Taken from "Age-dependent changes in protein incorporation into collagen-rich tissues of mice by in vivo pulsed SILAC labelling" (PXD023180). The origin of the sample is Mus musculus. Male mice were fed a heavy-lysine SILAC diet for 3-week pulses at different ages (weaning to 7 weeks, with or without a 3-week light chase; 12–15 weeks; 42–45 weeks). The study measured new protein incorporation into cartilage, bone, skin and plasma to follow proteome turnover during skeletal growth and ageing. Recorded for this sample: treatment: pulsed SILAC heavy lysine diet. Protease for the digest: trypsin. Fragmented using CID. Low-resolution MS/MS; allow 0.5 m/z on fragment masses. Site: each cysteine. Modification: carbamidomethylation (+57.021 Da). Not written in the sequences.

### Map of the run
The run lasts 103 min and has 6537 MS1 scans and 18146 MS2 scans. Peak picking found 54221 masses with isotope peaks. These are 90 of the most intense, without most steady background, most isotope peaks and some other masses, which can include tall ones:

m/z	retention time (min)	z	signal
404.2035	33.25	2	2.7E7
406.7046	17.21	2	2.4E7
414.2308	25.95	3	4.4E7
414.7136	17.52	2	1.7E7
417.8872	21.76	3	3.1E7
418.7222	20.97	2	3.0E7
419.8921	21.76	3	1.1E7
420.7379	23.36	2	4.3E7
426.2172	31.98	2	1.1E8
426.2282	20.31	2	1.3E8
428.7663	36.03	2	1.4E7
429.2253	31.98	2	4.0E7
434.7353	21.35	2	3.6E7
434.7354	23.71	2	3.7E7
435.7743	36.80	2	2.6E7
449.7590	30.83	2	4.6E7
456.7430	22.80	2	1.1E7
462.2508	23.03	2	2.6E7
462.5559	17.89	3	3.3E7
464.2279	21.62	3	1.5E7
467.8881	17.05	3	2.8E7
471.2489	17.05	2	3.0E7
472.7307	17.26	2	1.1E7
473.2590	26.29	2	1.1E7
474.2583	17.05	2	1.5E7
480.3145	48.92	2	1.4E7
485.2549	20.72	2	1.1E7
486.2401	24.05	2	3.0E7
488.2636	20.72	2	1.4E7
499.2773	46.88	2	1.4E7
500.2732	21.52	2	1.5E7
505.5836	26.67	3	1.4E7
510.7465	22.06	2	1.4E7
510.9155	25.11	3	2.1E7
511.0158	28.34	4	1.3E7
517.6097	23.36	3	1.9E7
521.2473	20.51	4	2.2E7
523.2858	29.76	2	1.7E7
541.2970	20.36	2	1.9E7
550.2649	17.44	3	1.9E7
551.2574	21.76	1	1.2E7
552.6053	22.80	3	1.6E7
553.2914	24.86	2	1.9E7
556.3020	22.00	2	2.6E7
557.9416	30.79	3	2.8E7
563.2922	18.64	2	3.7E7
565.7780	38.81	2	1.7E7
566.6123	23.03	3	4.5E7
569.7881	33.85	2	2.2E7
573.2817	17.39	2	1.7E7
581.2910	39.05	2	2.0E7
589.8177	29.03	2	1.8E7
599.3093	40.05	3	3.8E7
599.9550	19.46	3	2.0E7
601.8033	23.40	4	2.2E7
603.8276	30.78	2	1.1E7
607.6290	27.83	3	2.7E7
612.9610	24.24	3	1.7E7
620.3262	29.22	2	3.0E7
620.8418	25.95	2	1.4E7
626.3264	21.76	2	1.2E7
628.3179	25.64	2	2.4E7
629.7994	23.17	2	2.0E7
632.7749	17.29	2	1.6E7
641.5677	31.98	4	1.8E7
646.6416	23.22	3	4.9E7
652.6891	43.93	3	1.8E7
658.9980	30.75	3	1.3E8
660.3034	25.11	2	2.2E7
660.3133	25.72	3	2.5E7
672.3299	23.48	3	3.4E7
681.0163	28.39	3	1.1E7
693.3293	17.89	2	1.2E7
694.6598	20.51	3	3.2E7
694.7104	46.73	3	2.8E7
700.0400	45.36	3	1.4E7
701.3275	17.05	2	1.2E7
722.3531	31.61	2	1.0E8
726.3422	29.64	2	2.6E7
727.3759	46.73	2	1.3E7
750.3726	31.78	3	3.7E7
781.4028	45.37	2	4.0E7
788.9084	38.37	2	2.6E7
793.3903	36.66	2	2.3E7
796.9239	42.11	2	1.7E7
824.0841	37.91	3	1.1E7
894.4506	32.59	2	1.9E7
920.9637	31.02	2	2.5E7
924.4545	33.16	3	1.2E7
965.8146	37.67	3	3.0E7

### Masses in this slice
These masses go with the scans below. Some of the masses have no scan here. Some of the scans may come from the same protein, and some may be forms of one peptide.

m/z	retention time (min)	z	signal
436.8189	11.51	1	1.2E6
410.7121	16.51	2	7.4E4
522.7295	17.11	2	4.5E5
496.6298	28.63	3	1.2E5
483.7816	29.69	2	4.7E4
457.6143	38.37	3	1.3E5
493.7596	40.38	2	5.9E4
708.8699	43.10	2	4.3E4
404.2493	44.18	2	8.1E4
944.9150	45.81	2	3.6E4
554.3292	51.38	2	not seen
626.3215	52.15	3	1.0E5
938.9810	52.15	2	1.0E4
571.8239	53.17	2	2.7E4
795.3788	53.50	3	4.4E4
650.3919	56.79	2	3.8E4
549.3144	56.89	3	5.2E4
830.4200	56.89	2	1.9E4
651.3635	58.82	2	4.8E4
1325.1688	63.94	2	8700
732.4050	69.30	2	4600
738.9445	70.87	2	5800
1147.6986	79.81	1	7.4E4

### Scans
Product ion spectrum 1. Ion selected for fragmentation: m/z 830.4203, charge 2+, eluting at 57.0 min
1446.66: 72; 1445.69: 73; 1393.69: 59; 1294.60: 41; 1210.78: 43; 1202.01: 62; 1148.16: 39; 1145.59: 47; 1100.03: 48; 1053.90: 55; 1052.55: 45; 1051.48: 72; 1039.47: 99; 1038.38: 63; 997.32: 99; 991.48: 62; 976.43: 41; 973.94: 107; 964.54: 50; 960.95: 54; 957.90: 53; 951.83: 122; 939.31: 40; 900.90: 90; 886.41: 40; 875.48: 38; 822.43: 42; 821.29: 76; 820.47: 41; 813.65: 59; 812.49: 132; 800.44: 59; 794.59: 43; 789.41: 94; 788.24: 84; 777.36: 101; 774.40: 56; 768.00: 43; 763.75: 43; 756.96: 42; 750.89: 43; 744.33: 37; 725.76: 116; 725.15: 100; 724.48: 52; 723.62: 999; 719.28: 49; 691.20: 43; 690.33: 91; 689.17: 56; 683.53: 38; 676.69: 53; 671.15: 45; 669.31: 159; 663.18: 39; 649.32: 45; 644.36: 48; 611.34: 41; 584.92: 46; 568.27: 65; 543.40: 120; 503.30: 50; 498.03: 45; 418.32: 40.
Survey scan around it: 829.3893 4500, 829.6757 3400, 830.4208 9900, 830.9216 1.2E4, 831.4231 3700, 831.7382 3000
Matched peaks: y5 at 568.27; b6 at 663.18; y6 at 669.31; y13(2+) at 723.62; b7-17 at 774.40; b9 at 991.48; y9 at 997.32; b12 at 1294.60; b13 at 1393.69; y13 at 1445.69; y13 iso1 at 1446.66
Assignment: DVPFGFQTVTSDVNK[Label:13C(6)]
Estimated confidence: 0.99

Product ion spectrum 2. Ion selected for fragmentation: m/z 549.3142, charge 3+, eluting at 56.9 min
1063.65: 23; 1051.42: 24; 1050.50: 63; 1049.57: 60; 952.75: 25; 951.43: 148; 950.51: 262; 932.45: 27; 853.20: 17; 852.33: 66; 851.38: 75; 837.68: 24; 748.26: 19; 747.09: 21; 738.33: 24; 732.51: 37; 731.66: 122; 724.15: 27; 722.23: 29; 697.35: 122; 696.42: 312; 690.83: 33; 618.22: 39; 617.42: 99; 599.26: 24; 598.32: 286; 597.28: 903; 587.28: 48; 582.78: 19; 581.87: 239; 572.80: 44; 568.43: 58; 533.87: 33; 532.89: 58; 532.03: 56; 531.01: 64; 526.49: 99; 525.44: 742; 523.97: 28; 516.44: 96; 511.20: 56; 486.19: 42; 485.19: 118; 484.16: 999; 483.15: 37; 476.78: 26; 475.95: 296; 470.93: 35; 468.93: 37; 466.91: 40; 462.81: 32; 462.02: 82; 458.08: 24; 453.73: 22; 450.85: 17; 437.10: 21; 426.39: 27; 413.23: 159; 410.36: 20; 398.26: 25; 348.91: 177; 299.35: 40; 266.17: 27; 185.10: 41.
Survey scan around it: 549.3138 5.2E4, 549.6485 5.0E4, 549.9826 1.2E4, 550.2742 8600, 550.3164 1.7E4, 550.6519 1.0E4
Matched peaks: b2 at 185.10; y2 at 266.17; y6(2+) at 348.91; y7(2+) at 398.26; y3 at 413.23; b8(2+) at 426.39; b9(2+) at 475.95; y4 at 484.16; y4 iso1 at 485.19; b10-18(2+) at 516.44; b10(2+) at 525.44; b11(2+) at 581.87; y5 at 597.28; y5 iso1 at 598.32; b12(2+) at 617.42; b13(2+) at 690.83; y6 at 696.42; y6 iso1 at 697.35; y13(2+) at 731.66; b8 at 851.38; b9-18 at 932.45; b9 at 950.51; b9 iso1 at 951.43; b10 at 1049.57
Assignment: ALTGHLEEVVLAM[Oxidation]LK[Label:13C(6)]
Estimated confidence: 0.99

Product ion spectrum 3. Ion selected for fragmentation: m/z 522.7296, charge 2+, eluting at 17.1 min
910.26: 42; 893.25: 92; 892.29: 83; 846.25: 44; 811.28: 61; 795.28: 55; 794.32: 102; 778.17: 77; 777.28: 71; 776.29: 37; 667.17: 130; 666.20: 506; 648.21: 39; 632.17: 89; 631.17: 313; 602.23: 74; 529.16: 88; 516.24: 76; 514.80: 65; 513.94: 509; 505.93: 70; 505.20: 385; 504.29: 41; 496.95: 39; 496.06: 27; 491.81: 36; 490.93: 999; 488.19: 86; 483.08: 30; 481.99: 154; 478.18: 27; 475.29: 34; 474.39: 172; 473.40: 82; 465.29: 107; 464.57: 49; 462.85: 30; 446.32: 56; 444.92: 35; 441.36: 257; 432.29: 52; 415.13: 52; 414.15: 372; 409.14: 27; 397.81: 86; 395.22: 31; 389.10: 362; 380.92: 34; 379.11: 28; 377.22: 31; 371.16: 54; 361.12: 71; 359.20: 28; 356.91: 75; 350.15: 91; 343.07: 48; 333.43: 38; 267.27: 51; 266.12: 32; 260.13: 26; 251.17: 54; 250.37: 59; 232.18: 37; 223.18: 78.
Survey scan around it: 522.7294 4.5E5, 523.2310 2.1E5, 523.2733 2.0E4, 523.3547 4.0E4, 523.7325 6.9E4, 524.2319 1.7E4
Matched peaks: b3-18 at 361.12; b3 at 379.11; y6(2+) at 397.81; y3 at 414.15; y3 iso1 at 415.13; y7(2+) at 441.36; a4 at 488.19; p-18(2+) at 513.94; b4 at 516.24; y4 at 529.16; b5 at 631.17; b5 iso1 at 632.17; y5-18 at 648.21; y5 at 666.20; y5 iso1 at 667.17; y6-18 at 776.29; y6-17 at 777.28; b6 at 778.17; y6 at 794.32; y6 iso1 at 795.28; b7 at 892.29
Assignment: YSQHDM[Oxidation]NK[Label:13C(6)]
Estimated confidence: 0.99

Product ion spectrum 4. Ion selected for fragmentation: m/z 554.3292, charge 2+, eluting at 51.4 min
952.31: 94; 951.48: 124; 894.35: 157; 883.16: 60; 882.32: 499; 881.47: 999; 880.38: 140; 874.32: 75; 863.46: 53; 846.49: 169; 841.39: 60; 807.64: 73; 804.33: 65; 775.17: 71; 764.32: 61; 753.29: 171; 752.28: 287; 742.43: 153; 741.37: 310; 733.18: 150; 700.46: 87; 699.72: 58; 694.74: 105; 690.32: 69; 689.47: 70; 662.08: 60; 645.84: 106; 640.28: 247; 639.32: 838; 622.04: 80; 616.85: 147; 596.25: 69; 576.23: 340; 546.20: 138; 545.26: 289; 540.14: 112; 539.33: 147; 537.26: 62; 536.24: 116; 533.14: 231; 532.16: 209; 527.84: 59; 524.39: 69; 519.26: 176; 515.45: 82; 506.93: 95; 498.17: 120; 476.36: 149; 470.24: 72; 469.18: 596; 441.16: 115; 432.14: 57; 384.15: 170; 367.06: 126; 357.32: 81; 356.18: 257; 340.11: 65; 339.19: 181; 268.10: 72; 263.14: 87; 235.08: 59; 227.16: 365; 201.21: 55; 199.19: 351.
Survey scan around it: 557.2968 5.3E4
Matched peaks: a2 at 199.19; b2 at 227.16; b3 at 356.18; b3 iso1 at 357.32; b4 at 469.18; b4 iso1 at 470.24; p-18(2+) at 545.26; y5 at 639.32; y5 iso1 at 640.28; y6 at 752.28; y6 iso1 at 753.29; b7 at 841.39; y7-18 at 863.46; y7 at 881.47; y7 iso1 at 882.32
Assignment: IIELPFQNK[Label:13C(6)]
Estimated confidence: 0.99

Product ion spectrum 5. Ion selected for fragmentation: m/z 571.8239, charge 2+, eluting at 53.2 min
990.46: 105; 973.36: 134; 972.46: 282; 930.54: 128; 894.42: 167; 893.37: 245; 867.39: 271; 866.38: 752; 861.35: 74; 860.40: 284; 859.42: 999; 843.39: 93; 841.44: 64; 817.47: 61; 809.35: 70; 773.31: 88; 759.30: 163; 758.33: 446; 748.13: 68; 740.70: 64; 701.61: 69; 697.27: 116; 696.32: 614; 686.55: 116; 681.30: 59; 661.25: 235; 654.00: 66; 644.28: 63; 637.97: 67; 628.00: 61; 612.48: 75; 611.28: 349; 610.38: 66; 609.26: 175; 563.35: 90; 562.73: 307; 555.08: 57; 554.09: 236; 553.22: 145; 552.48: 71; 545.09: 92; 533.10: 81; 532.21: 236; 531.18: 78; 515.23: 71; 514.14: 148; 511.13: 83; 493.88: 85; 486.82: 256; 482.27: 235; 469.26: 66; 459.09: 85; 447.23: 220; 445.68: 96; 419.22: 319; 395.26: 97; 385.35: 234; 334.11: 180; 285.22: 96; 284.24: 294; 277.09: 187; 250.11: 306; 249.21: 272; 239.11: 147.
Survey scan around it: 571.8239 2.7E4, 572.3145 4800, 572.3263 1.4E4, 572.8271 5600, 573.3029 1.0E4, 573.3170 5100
Matched peaks: b3 at 284.24; b4 at 385.35; y3 at 395.26; y4 at 482.27; y8(2+) at 486.82; b5 at 532.21; b5 iso1 at 533.10; p-18(2+) at 562.73; y5 at 611.28; y5 iso1 at 612.48; b6-17 at 644.28; b6 at 661.25; y6 at 758.33; y6 iso1 at 759.30; y7-18 at 841.44; b8-18 at 843.39; y7 at 859.42; y7 iso1 at 860.40; y8 or b9-18 at 972.46; b9 at 990.46
Assignment: GLITFESLEK[Label:13C(6)]
Estimated confidence: 0.99

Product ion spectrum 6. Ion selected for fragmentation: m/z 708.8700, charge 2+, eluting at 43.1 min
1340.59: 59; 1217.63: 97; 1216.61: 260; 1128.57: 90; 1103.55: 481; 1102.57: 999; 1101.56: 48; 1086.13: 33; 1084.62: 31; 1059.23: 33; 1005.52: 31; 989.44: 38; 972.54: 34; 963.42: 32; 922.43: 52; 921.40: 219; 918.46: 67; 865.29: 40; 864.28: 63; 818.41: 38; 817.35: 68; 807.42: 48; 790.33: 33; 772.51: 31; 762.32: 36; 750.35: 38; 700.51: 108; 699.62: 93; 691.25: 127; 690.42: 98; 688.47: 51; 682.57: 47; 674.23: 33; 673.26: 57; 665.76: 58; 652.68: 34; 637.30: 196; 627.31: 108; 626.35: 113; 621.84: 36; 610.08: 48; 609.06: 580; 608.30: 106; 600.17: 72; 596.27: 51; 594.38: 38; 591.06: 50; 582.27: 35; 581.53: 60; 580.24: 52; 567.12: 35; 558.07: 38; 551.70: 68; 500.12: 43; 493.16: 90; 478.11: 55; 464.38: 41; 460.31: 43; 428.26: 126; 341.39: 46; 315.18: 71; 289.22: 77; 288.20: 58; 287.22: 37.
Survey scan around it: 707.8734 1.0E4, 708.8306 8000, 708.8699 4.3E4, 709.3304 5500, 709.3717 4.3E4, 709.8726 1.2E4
Matched peaks: a3 at 287.22; b3 at 315.18; y4 at 428.26; b6-18 at 582.27; y11(2+) at 609.06; y6 at 688.47; p-18(2+) at 699.62; y7 at 817.35; y7 iso1 at 818.41; y8 at 918.46; b9-17 at 972.54; b9 at 989.44; y9 at 1005.52; y10-18 at 1084.62; y10 at 1102.57; y10 iso1 at 1103.55; y11 at 1216.61; y11 iso1 at 1217.63
Assignment: SLNPSTEFISSTK[Label:13C(6)]
Estimated confidence: 0.99

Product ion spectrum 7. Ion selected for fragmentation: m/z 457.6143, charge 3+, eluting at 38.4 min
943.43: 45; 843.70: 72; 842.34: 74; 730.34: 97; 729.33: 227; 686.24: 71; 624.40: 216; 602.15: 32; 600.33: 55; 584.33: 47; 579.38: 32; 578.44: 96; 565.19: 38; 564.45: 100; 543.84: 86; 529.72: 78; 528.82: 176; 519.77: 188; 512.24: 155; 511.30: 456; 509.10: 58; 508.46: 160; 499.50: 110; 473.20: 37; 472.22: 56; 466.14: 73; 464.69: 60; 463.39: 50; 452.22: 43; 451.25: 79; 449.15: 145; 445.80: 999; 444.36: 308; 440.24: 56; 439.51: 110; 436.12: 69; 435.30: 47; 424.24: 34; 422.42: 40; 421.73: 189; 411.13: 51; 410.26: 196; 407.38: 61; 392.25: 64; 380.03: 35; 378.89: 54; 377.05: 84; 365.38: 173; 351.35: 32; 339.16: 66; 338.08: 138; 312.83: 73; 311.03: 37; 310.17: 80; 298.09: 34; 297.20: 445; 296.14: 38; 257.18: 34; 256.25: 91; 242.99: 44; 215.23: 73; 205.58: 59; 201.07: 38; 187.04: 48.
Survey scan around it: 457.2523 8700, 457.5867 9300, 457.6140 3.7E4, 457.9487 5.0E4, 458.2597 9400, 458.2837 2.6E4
Matched peaks: a2 at 215.23; b2 at 242.99; y5(2+) at 256.25; y3 at 297.20; y6(2+) at 312.83; b3-18 at 338.08; b6-18(2+) at 365.38; y10(3+) or y7(2+) at 377.05; y4-18 at 392.25; y4 at 410.26; y4 iso1 at 411.13; b7-18(2+) at 421.73; y8(2+) at 444.36; y9-18(2+) at 499.50; y9(2+) at 508.46; y5 at 511.30; y5 iso1 at 512.24; b9-18(2+) at 528.82; y6 at 624.40; b6-18 at 729.33; b6-18 iso1 at 730.34
Assignment: ELIQK[Label:13C(6)]ELTIGSK[Label:13C(6)]
Estimated confidence: 0.99

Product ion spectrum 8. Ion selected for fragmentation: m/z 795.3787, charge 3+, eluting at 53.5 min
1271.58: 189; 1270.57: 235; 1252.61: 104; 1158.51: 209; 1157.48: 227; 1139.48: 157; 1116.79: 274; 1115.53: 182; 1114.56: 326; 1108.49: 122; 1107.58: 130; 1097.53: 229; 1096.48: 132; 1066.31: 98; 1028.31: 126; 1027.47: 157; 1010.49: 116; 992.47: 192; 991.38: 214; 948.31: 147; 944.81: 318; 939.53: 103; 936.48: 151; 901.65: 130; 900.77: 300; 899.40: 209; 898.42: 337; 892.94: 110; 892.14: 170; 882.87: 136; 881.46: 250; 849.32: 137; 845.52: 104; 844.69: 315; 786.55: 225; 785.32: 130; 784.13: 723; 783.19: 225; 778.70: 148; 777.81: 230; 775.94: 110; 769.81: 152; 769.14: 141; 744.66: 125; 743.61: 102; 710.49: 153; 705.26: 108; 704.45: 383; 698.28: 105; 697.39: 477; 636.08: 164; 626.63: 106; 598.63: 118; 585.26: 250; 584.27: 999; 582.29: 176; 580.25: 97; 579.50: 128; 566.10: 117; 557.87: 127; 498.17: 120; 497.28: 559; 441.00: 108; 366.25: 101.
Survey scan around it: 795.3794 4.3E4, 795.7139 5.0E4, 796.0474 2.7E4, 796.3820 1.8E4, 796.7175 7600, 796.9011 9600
Matched peaks: y4 at 497.28; y10(2+) at 557.87; b10(2+) at 579.50; y5 at 584.27; y5 iso1 at 585.26; b11(2+) at 636.08; y6 at 697.39; y6 iso1 at 698.28; b15(2+) at 844.69; y8-17 at 881.46; y8 at 898.42; y8 iso1 at 899.40; b16(2+) at 900.77; b17(2+) at 944.81; y9-17 at 1010.49; y9 at 1027.47; y9 iso1 at 1028.31; y10-17 at 1097.53; b20-18(2+) at 1107.58; y10 at 1114.56; y10 iso1 at 1115.53; b20(2+) at 1116.79; b10-18 at 1139.48; b10 at 1157.48; b10 iso1 at 1158.51; b11-18 at 1252.61; b11 at 1270.57; b11 iso1 at 1271.58
Assignment: ELTDGHFEDILSENSISDQTK[Label:13C(6)]
Estimated confidence: 0.99

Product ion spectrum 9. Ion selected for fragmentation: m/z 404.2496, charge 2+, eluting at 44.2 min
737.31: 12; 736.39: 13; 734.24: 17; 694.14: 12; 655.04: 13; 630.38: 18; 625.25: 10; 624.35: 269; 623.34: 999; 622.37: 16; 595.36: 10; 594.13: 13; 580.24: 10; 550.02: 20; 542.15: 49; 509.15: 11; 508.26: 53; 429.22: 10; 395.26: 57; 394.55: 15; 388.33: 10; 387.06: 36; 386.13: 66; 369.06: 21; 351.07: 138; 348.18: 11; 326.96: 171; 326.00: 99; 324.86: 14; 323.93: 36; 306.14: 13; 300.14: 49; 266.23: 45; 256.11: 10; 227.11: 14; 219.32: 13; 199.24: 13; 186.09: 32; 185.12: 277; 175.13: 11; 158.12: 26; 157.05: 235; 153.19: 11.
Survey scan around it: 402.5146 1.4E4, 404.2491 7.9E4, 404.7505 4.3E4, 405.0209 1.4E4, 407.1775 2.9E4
Matched peaks: a2 at 157.05; b2 at 185.12; y2 at 266.23; b3 at 300.14; y4 at 508.26; y4 iso1 at 509.15; b5 at 542.15; y5 at 623.34; y5 iso1 at 624.35
Assignment: ALDLELK[Label:13C(6)]
Estimated confidence: 0.98

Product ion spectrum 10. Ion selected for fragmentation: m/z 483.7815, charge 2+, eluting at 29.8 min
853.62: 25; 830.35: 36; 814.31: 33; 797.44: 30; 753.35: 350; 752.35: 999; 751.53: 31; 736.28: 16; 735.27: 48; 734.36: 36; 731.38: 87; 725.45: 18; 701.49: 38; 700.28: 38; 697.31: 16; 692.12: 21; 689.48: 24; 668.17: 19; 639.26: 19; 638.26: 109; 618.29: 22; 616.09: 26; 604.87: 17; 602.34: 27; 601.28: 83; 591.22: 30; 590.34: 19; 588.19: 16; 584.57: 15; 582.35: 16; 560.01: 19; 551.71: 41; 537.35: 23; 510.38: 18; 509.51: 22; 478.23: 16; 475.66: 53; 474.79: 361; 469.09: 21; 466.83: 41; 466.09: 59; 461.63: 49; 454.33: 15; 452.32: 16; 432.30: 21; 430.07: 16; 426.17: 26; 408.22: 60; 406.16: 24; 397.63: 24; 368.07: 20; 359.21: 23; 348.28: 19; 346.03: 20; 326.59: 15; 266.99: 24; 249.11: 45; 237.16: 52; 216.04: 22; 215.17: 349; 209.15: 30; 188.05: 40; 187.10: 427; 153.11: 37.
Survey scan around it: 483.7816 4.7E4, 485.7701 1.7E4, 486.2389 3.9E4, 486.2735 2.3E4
Matched peaks: y1 at 153.11; a2 at 187.10; b2 at 215.17; y4 at 408.22; p-18(2+) at 474.79; y5 at 537.35; y6 at 638.26; y6 iso1 at 639.26; y7-18 at 734.36; y7 at 752.35; y7 iso1 at 753.35; b8-17 at 797.44; b8 at 814.31
Assignment: TLNTEGVVK[Label:13C(6)]
Estimated confidence: 0.99

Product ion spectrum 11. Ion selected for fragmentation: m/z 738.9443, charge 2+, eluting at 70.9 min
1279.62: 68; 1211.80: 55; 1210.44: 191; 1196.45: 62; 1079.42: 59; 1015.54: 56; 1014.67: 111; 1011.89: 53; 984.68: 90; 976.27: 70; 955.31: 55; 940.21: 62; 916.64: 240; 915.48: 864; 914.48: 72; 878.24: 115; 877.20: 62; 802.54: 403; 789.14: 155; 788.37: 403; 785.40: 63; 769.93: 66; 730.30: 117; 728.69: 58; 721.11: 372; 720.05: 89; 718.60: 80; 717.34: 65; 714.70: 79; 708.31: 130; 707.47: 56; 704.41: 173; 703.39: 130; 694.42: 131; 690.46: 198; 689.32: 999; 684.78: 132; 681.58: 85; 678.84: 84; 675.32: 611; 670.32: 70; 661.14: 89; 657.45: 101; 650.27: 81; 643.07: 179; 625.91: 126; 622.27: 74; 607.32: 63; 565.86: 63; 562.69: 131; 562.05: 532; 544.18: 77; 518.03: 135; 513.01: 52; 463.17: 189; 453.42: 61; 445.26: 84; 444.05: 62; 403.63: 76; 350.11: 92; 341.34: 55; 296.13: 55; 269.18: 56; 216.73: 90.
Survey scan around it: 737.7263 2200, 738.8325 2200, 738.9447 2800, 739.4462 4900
Matched peaks: b3 at 350.11; b4-18 at 445.26; b4 at 463.17; b5-18 at 544.18; b5 at 562.05; b6 at 675.32; y12(2+) at 681.58; y6 at 689.32; y6 iso1 at 690.46; y7-17 at 785.40; b7 at 788.37; y7 at 802.54; y8 at 915.48; y8 iso1 at 916.64; b9 at 984.68; y9 at 1014.67; y9 iso1 at 1015.54; b11 at 1210.44
Assignment: DSM[Oxidation]LVLLPVLLNK[Label:13C(6)]
Estimated confidence: 0.99

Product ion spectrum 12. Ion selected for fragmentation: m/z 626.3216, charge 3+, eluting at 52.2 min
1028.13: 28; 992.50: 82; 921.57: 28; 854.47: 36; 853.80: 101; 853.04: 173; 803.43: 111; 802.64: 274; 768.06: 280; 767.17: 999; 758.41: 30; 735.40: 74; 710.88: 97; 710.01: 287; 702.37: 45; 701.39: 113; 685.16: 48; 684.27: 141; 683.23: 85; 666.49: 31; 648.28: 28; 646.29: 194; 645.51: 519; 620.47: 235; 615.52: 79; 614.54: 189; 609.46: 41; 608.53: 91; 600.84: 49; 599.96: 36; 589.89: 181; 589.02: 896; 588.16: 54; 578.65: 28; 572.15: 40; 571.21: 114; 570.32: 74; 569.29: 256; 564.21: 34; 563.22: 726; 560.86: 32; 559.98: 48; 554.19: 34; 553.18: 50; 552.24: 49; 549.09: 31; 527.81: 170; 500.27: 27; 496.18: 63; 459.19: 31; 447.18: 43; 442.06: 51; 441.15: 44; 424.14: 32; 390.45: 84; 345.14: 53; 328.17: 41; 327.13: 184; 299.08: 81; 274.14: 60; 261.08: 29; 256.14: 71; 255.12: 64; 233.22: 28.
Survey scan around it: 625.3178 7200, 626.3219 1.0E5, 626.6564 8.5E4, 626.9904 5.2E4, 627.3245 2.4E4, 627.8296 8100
Matched peaks: b3-18 at 256.14; b3 at 274.14; b4-18 at 327.13; b4 at 345.14; y6(2+) at 390.45; b5-18 at 441.15; b5 at 459.19; y15-18(3+) at 563.22; y15(3+) at 569.29; b6-17 at 571.21; b6-17 iso1 at 572.15; b6 at 588.16; y10(2+) at 589.02; p-18(3+) at 620.47; y11(2+) at 645.51; b7-17 at 684.27; b7-17 iso1 at 685.16; b7 at 701.39; b7 iso1 at 702.37; y12(2+) at 710.01; b8 at 758.41; y13(2+) at 767.17; y14(2+) at 802.64; y15(2+) at 853.04
Assignment: GDTANEIGQVLHFENVK[Label:13C(6)]
Estimated confidence: 0.99

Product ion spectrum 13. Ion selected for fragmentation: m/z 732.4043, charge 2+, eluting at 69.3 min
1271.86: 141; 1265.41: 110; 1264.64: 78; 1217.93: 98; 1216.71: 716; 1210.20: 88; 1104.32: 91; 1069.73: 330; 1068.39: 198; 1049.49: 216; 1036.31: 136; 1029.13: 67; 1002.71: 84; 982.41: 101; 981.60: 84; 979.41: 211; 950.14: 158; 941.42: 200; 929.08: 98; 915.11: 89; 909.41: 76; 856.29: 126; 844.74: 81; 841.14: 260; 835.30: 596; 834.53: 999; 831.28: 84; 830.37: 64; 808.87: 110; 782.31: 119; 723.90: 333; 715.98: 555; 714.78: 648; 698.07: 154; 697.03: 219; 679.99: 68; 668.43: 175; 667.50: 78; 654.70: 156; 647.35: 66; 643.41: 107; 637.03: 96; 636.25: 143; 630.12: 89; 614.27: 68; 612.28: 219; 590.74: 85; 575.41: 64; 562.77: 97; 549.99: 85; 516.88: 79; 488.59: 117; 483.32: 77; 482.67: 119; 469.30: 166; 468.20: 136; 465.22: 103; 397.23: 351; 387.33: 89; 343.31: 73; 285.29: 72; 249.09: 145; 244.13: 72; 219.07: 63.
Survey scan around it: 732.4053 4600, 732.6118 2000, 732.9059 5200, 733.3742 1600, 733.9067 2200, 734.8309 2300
Matched peaks: b2 at 249.09; y3 at 397.23; b4-18 at 465.22; y4 at 468.20; b4 at 483.32; b5-18 at 612.28; b5 at 630.12; y8 at 834.53; y9 at 981.60; b10-18 at 1049.49
Assignment: TFFSFPAVVAPFK[Label:13C(6)]
Estimated confidence: 0.99

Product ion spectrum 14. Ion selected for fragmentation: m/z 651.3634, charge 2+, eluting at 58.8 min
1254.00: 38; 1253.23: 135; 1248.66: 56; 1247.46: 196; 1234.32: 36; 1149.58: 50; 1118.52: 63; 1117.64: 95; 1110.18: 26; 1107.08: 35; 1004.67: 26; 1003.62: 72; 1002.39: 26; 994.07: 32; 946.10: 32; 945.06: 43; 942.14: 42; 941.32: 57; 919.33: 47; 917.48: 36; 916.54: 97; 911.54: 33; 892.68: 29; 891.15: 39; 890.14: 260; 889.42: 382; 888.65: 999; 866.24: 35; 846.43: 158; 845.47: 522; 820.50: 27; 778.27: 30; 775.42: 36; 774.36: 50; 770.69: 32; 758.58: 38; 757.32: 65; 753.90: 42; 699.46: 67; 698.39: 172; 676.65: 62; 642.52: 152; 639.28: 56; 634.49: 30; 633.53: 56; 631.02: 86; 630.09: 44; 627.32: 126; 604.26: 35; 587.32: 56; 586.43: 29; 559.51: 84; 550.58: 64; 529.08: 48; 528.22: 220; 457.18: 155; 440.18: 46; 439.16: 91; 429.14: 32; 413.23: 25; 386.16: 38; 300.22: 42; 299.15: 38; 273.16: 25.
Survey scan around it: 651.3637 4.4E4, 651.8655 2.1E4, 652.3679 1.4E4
Matched peaks: b3 at 299.15; y2 at 300.22; b4 at 386.16; y3 at 413.23; a5 at 429.14; b5-18 at 439.16; b5 at 457.18; y4 at 528.22; y4 iso1 at 529.08; y10(2+) at 559.51; b6-17 at 587.32; b6 at 604.26; y5 at 627.32; p-18(2+) at 642.52; y6 at 698.39; y6 iso1 at 699.46; b8-17 at 757.32; b8 at 774.36; y7 at 845.47; y7 iso1 at 846.43; y8 at 916.54; y8 iso1 at 917.48; b10 at 1002.39; y9 at 1003.62; y9 iso1 at 1004.67; y10 at 1117.64; y10 iso1 at 1118.52; b11 at 1149.58
Assignment: LANSAFAVDLFK[Label:13C(6)]
Estimated confidence: 0.99

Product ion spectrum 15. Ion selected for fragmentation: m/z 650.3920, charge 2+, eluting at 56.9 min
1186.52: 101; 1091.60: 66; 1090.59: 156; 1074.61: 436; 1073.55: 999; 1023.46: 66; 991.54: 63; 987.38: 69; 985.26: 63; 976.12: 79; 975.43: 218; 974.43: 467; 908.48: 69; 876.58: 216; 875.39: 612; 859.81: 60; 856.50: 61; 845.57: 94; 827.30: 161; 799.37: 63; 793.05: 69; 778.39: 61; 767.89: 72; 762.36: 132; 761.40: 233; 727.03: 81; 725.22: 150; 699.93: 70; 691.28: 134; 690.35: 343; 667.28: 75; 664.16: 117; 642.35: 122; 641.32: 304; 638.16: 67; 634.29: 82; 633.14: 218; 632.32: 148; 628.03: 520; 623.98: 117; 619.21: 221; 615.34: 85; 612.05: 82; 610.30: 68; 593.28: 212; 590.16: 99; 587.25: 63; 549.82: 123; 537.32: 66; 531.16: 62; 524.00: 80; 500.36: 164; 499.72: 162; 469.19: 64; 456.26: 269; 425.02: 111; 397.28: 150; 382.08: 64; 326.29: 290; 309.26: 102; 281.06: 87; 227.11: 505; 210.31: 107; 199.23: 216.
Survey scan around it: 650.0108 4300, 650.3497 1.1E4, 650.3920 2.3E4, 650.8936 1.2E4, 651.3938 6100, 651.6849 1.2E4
Matched peaks: a2 at 199.23; b2 at 227.11; y3 at 309.26; b3 at 326.29; a4 at 397.28; y4 at 456.26; y10(2+) at 537.32; b6-17 at 593.28; b6 at 610.30; y5 at 619.21; p-18(2+) at 641.32; y6 at 690.35; y6 iso1 at 691.28; y7 at 761.40; y7 iso1 at 762.36; y8 at 875.39; y8 iso1 at 876.58; y9 at 974.43; y9 iso1 at 975.43; b9 at 991.54; y10 at 1073.55; y10 iso1 at 1074.61; b10 at 1090.59; b10 iso1 at 1091.60; y11 at 1186.52
Assignment: ILVVNAAYFVGK[Label:13C(6)]
Estimated confidence: 0.99

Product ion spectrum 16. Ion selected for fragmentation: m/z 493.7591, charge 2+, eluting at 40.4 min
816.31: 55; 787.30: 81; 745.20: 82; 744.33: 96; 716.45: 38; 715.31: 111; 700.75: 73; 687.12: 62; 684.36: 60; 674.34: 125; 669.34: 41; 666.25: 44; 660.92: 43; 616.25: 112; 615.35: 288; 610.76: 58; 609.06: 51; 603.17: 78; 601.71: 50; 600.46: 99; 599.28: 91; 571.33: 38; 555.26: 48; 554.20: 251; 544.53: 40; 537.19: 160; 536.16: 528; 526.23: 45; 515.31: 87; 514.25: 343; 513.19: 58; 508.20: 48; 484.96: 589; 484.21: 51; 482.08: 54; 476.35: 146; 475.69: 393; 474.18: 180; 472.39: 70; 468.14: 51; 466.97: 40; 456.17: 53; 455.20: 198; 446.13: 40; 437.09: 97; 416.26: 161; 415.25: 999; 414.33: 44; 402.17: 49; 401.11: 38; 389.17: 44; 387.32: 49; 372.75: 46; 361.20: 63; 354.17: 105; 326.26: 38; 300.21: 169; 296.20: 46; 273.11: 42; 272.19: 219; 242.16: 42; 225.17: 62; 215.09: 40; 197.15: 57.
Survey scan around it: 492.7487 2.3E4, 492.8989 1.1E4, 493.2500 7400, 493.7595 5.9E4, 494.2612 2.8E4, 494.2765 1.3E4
Matched peaks: a2 at 215.09; b2-18 at 225.17; y2 at 300.21; b3-18 at 354.17; y6(2+) at 372.75; y3 at 415.25; y3 iso1 at 416.26; b4-18 at 455.20; b4-18 iso1 at 456.17; p-18(2+) at 484.96; y4 at 514.25; y4 iso1 at 515.31; b5-18 at 554.20; b5-18 iso1 at 555.26; y5 at 615.35; y5 iso1 at 616.25; b6-18 at 669.34; y6 at 744.33; b7-18 at 816.31
Assignment: ELETVDFK[Label:13C(6)]
Estimated confidence: 0.99

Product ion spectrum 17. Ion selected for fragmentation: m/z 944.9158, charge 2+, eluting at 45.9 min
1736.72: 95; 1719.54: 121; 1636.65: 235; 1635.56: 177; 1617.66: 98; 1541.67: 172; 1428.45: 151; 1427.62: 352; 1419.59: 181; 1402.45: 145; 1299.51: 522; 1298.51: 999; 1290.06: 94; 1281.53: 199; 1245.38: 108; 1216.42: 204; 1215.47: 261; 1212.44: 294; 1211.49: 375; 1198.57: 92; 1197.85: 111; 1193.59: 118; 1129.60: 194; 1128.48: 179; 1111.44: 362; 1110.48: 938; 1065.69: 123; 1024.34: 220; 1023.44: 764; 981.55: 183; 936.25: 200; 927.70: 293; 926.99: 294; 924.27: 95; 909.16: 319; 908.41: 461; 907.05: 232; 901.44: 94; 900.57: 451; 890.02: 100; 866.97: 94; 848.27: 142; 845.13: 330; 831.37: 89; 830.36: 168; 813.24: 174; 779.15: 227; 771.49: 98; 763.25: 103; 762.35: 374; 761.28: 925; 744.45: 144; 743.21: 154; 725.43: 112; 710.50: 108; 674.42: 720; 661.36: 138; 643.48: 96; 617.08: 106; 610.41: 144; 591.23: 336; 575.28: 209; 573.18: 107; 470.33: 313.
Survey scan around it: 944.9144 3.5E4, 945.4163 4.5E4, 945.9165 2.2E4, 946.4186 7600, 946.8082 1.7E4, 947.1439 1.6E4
Matched peaks: y4 at 470.33; b5-18 at 573.18; b5 at 591.23; b6-17 at 661.36; y6 at 674.42; y7 at 761.28; y7 iso1 at 762.35; y14(2+) at 771.49; y15(2+) at 845.13; b8-18 at 848.27; y8 at 908.41; b9 at 981.55; y9 at 1023.44; y9 iso1 at 1024.34; y10 at 1110.48; y10 iso1 at 1111.44; b10 at 1128.48; b11-17 at 1198.57; y11 at 1211.49; y11 iso1 at 1212.44; b11 at 1215.47; b11 iso1 at 1216.42; y12-17 at 1281.53; y12 at 1298.51; y12 iso1 at 1299.51; b13-17 at 1402.45; b13 at 1419.59; y13 at 1427.62; y13 iso1 at 1428.45; y14 at 1541.67; b15-18 at 1617.66; b15 at 1635.56; b16 at 1736.72
Assignment: SLFNESTSDFSGM[Oxidation]SETK[Label:13C(6)]
Estimated confidence: 0.99

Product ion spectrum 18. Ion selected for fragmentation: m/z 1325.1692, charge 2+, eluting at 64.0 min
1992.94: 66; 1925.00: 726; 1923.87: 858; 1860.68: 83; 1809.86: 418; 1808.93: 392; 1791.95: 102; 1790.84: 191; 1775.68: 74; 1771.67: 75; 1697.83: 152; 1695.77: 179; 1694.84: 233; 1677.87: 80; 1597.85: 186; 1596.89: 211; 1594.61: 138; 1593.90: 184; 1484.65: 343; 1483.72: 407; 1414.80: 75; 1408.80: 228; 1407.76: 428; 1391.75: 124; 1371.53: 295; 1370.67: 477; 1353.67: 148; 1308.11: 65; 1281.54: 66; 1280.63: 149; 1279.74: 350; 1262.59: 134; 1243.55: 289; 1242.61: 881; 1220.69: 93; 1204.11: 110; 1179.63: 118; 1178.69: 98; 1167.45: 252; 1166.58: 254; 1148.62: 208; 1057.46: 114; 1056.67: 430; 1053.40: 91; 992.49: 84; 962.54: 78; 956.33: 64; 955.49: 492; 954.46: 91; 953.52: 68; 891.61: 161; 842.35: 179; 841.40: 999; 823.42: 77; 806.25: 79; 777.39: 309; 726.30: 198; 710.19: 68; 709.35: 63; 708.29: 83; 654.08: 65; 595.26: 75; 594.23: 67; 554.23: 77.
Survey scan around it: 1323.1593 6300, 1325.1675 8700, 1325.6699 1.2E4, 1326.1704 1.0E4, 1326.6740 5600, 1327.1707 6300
Matched peaks: b5-18 at 594.23; b5-17 at 595.26; b6-18 at 708.29; b6 at 726.30; y8 at 841.40; y8 iso1 at 842.35; y9 at 955.49; y9 iso1 at 956.33; y17(2+) at 962.54; b9 at 1053.40; y10 at 1056.67; b10-18 at 1148.62; b10 at 1166.58; y21(2+) at 1204.11; y11 at 1242.61; y11 iso1 at 1243.55; b11-17 at 1262.59; b11 at 1279.74; b11 iso1 at 1280.63; y12-17 at 1353.67; y12 at 1370.67; y12 iso1 at 1371.53; b12 at 1407.76; b12 iso1 at 1408.80; y13 at 1483.72; y13 iso1 at 1484.65; b13 at 1593.90; y14 at 1596.89; y14 iso1 at 1597.85; b14-17 at 1677.87; b14 at 1694.84; b14 iso1 at 1695.77; y15 at 1697.83; b15-18 at 1790.84; b15-18 iso1 at 1791.95; b15 at 1808.93; b15 iso1 at 1809.86; y17 at 1923.87; y17 iso1 at 1925.00; b17 at 1992.94
Assignment: IEQQLNPETLLQWTNPSTM[Oxidation]ANAK[Label:13C(6)]
Estimated confidence: 0.80
Alternative assignments: IEQQLNPETLLQWTNP[Oxidation]STMANAK[Label:13C(6)] (confidence 0.20)
Too few site-determining ions to place the modification firmly.

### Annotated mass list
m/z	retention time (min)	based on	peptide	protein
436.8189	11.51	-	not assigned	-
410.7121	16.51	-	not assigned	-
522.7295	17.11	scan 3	YSQHDM[Oxidation]NK[Label:13C(6)]	Anxa1
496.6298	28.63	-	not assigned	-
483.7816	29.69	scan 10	TLNTEGVVK[Label:13C(6)]	F13a1
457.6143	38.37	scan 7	ELIQK[Label:13C(6)]ELTIGSK[Label:13C(6)]	S100a6
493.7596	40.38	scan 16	ELETVDFK[Label:13C(6)]	Serpinb5
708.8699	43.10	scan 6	SLNPSTEFISSTK[Label:13C(6)]	Serpinb5
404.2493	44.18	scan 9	ALDLELK[Label:13C(6)]	Anxa1 (or a close relative)
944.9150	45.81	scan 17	SLFNESTSDFSGM[Oxidation]SETK[Label:13C(6)]	Serpinb5
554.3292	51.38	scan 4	IIELPFQNK[Label:13C(6)]	Serpinb5
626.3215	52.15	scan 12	GDTANEIGQVLHFENVK[Label:13C(6)]	Serpinb5
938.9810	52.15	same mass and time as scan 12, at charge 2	GDTANEIGQVLHFENVK[Label:13C(6)]	Serpinb5
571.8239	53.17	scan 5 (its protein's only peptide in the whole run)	GLITFESLEK[Label:13C(6)]	Plgrkt (rests on one peptide)
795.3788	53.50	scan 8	ELTDGHFEDILSENSISDQTK[Label:13C(6)]	Serpinb5
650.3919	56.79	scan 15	ILVVNAAYFVGK[Label:13C(6)]	Serpinb5
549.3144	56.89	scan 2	ALTGHLEEVVLAM[Oxidation]LK[Label:13C(6)]	Anxa1
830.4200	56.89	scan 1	DVPFGFQTVTSDVNK[Label:13C(6)]	Serpinb5
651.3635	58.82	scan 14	LANSAFAVDLFK[Label:13C(6)]	Serpinb5
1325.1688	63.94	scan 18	IEQQLNPETLLQWTNPSTM[Oxidation]ANAK[Label:13C(6)] (site uncertain)	Serpinb5
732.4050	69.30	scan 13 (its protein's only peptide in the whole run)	TFFSFPAVVAPFK[Label:13C(6)]	Gars1 (rests on one peptide)
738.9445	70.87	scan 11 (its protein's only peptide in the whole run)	DSM[Oxidation]LVLLPVLLNK[Label:13C(6)]	Stxbp3 (rests on one peptide)
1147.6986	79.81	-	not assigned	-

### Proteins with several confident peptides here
- Scans 1, 4, 6, 8, 12, 14, 15, 16, 17 and 18: 10 peptides of Serpin B5 (Serpinb5, P70124). These scans cover residues 6-17, 48-79, 97-109, 115-122, 138-170, 216-224, 246-268 and 295-311 of its 375 residues.
- Scans 2, 3 and 9: 3 peptides of Annexin A1 (Anxa1, P10107). These scans cover residues 99-113 and 243-257 of its 346 residues. 1 of the peptides could also come from a close relative.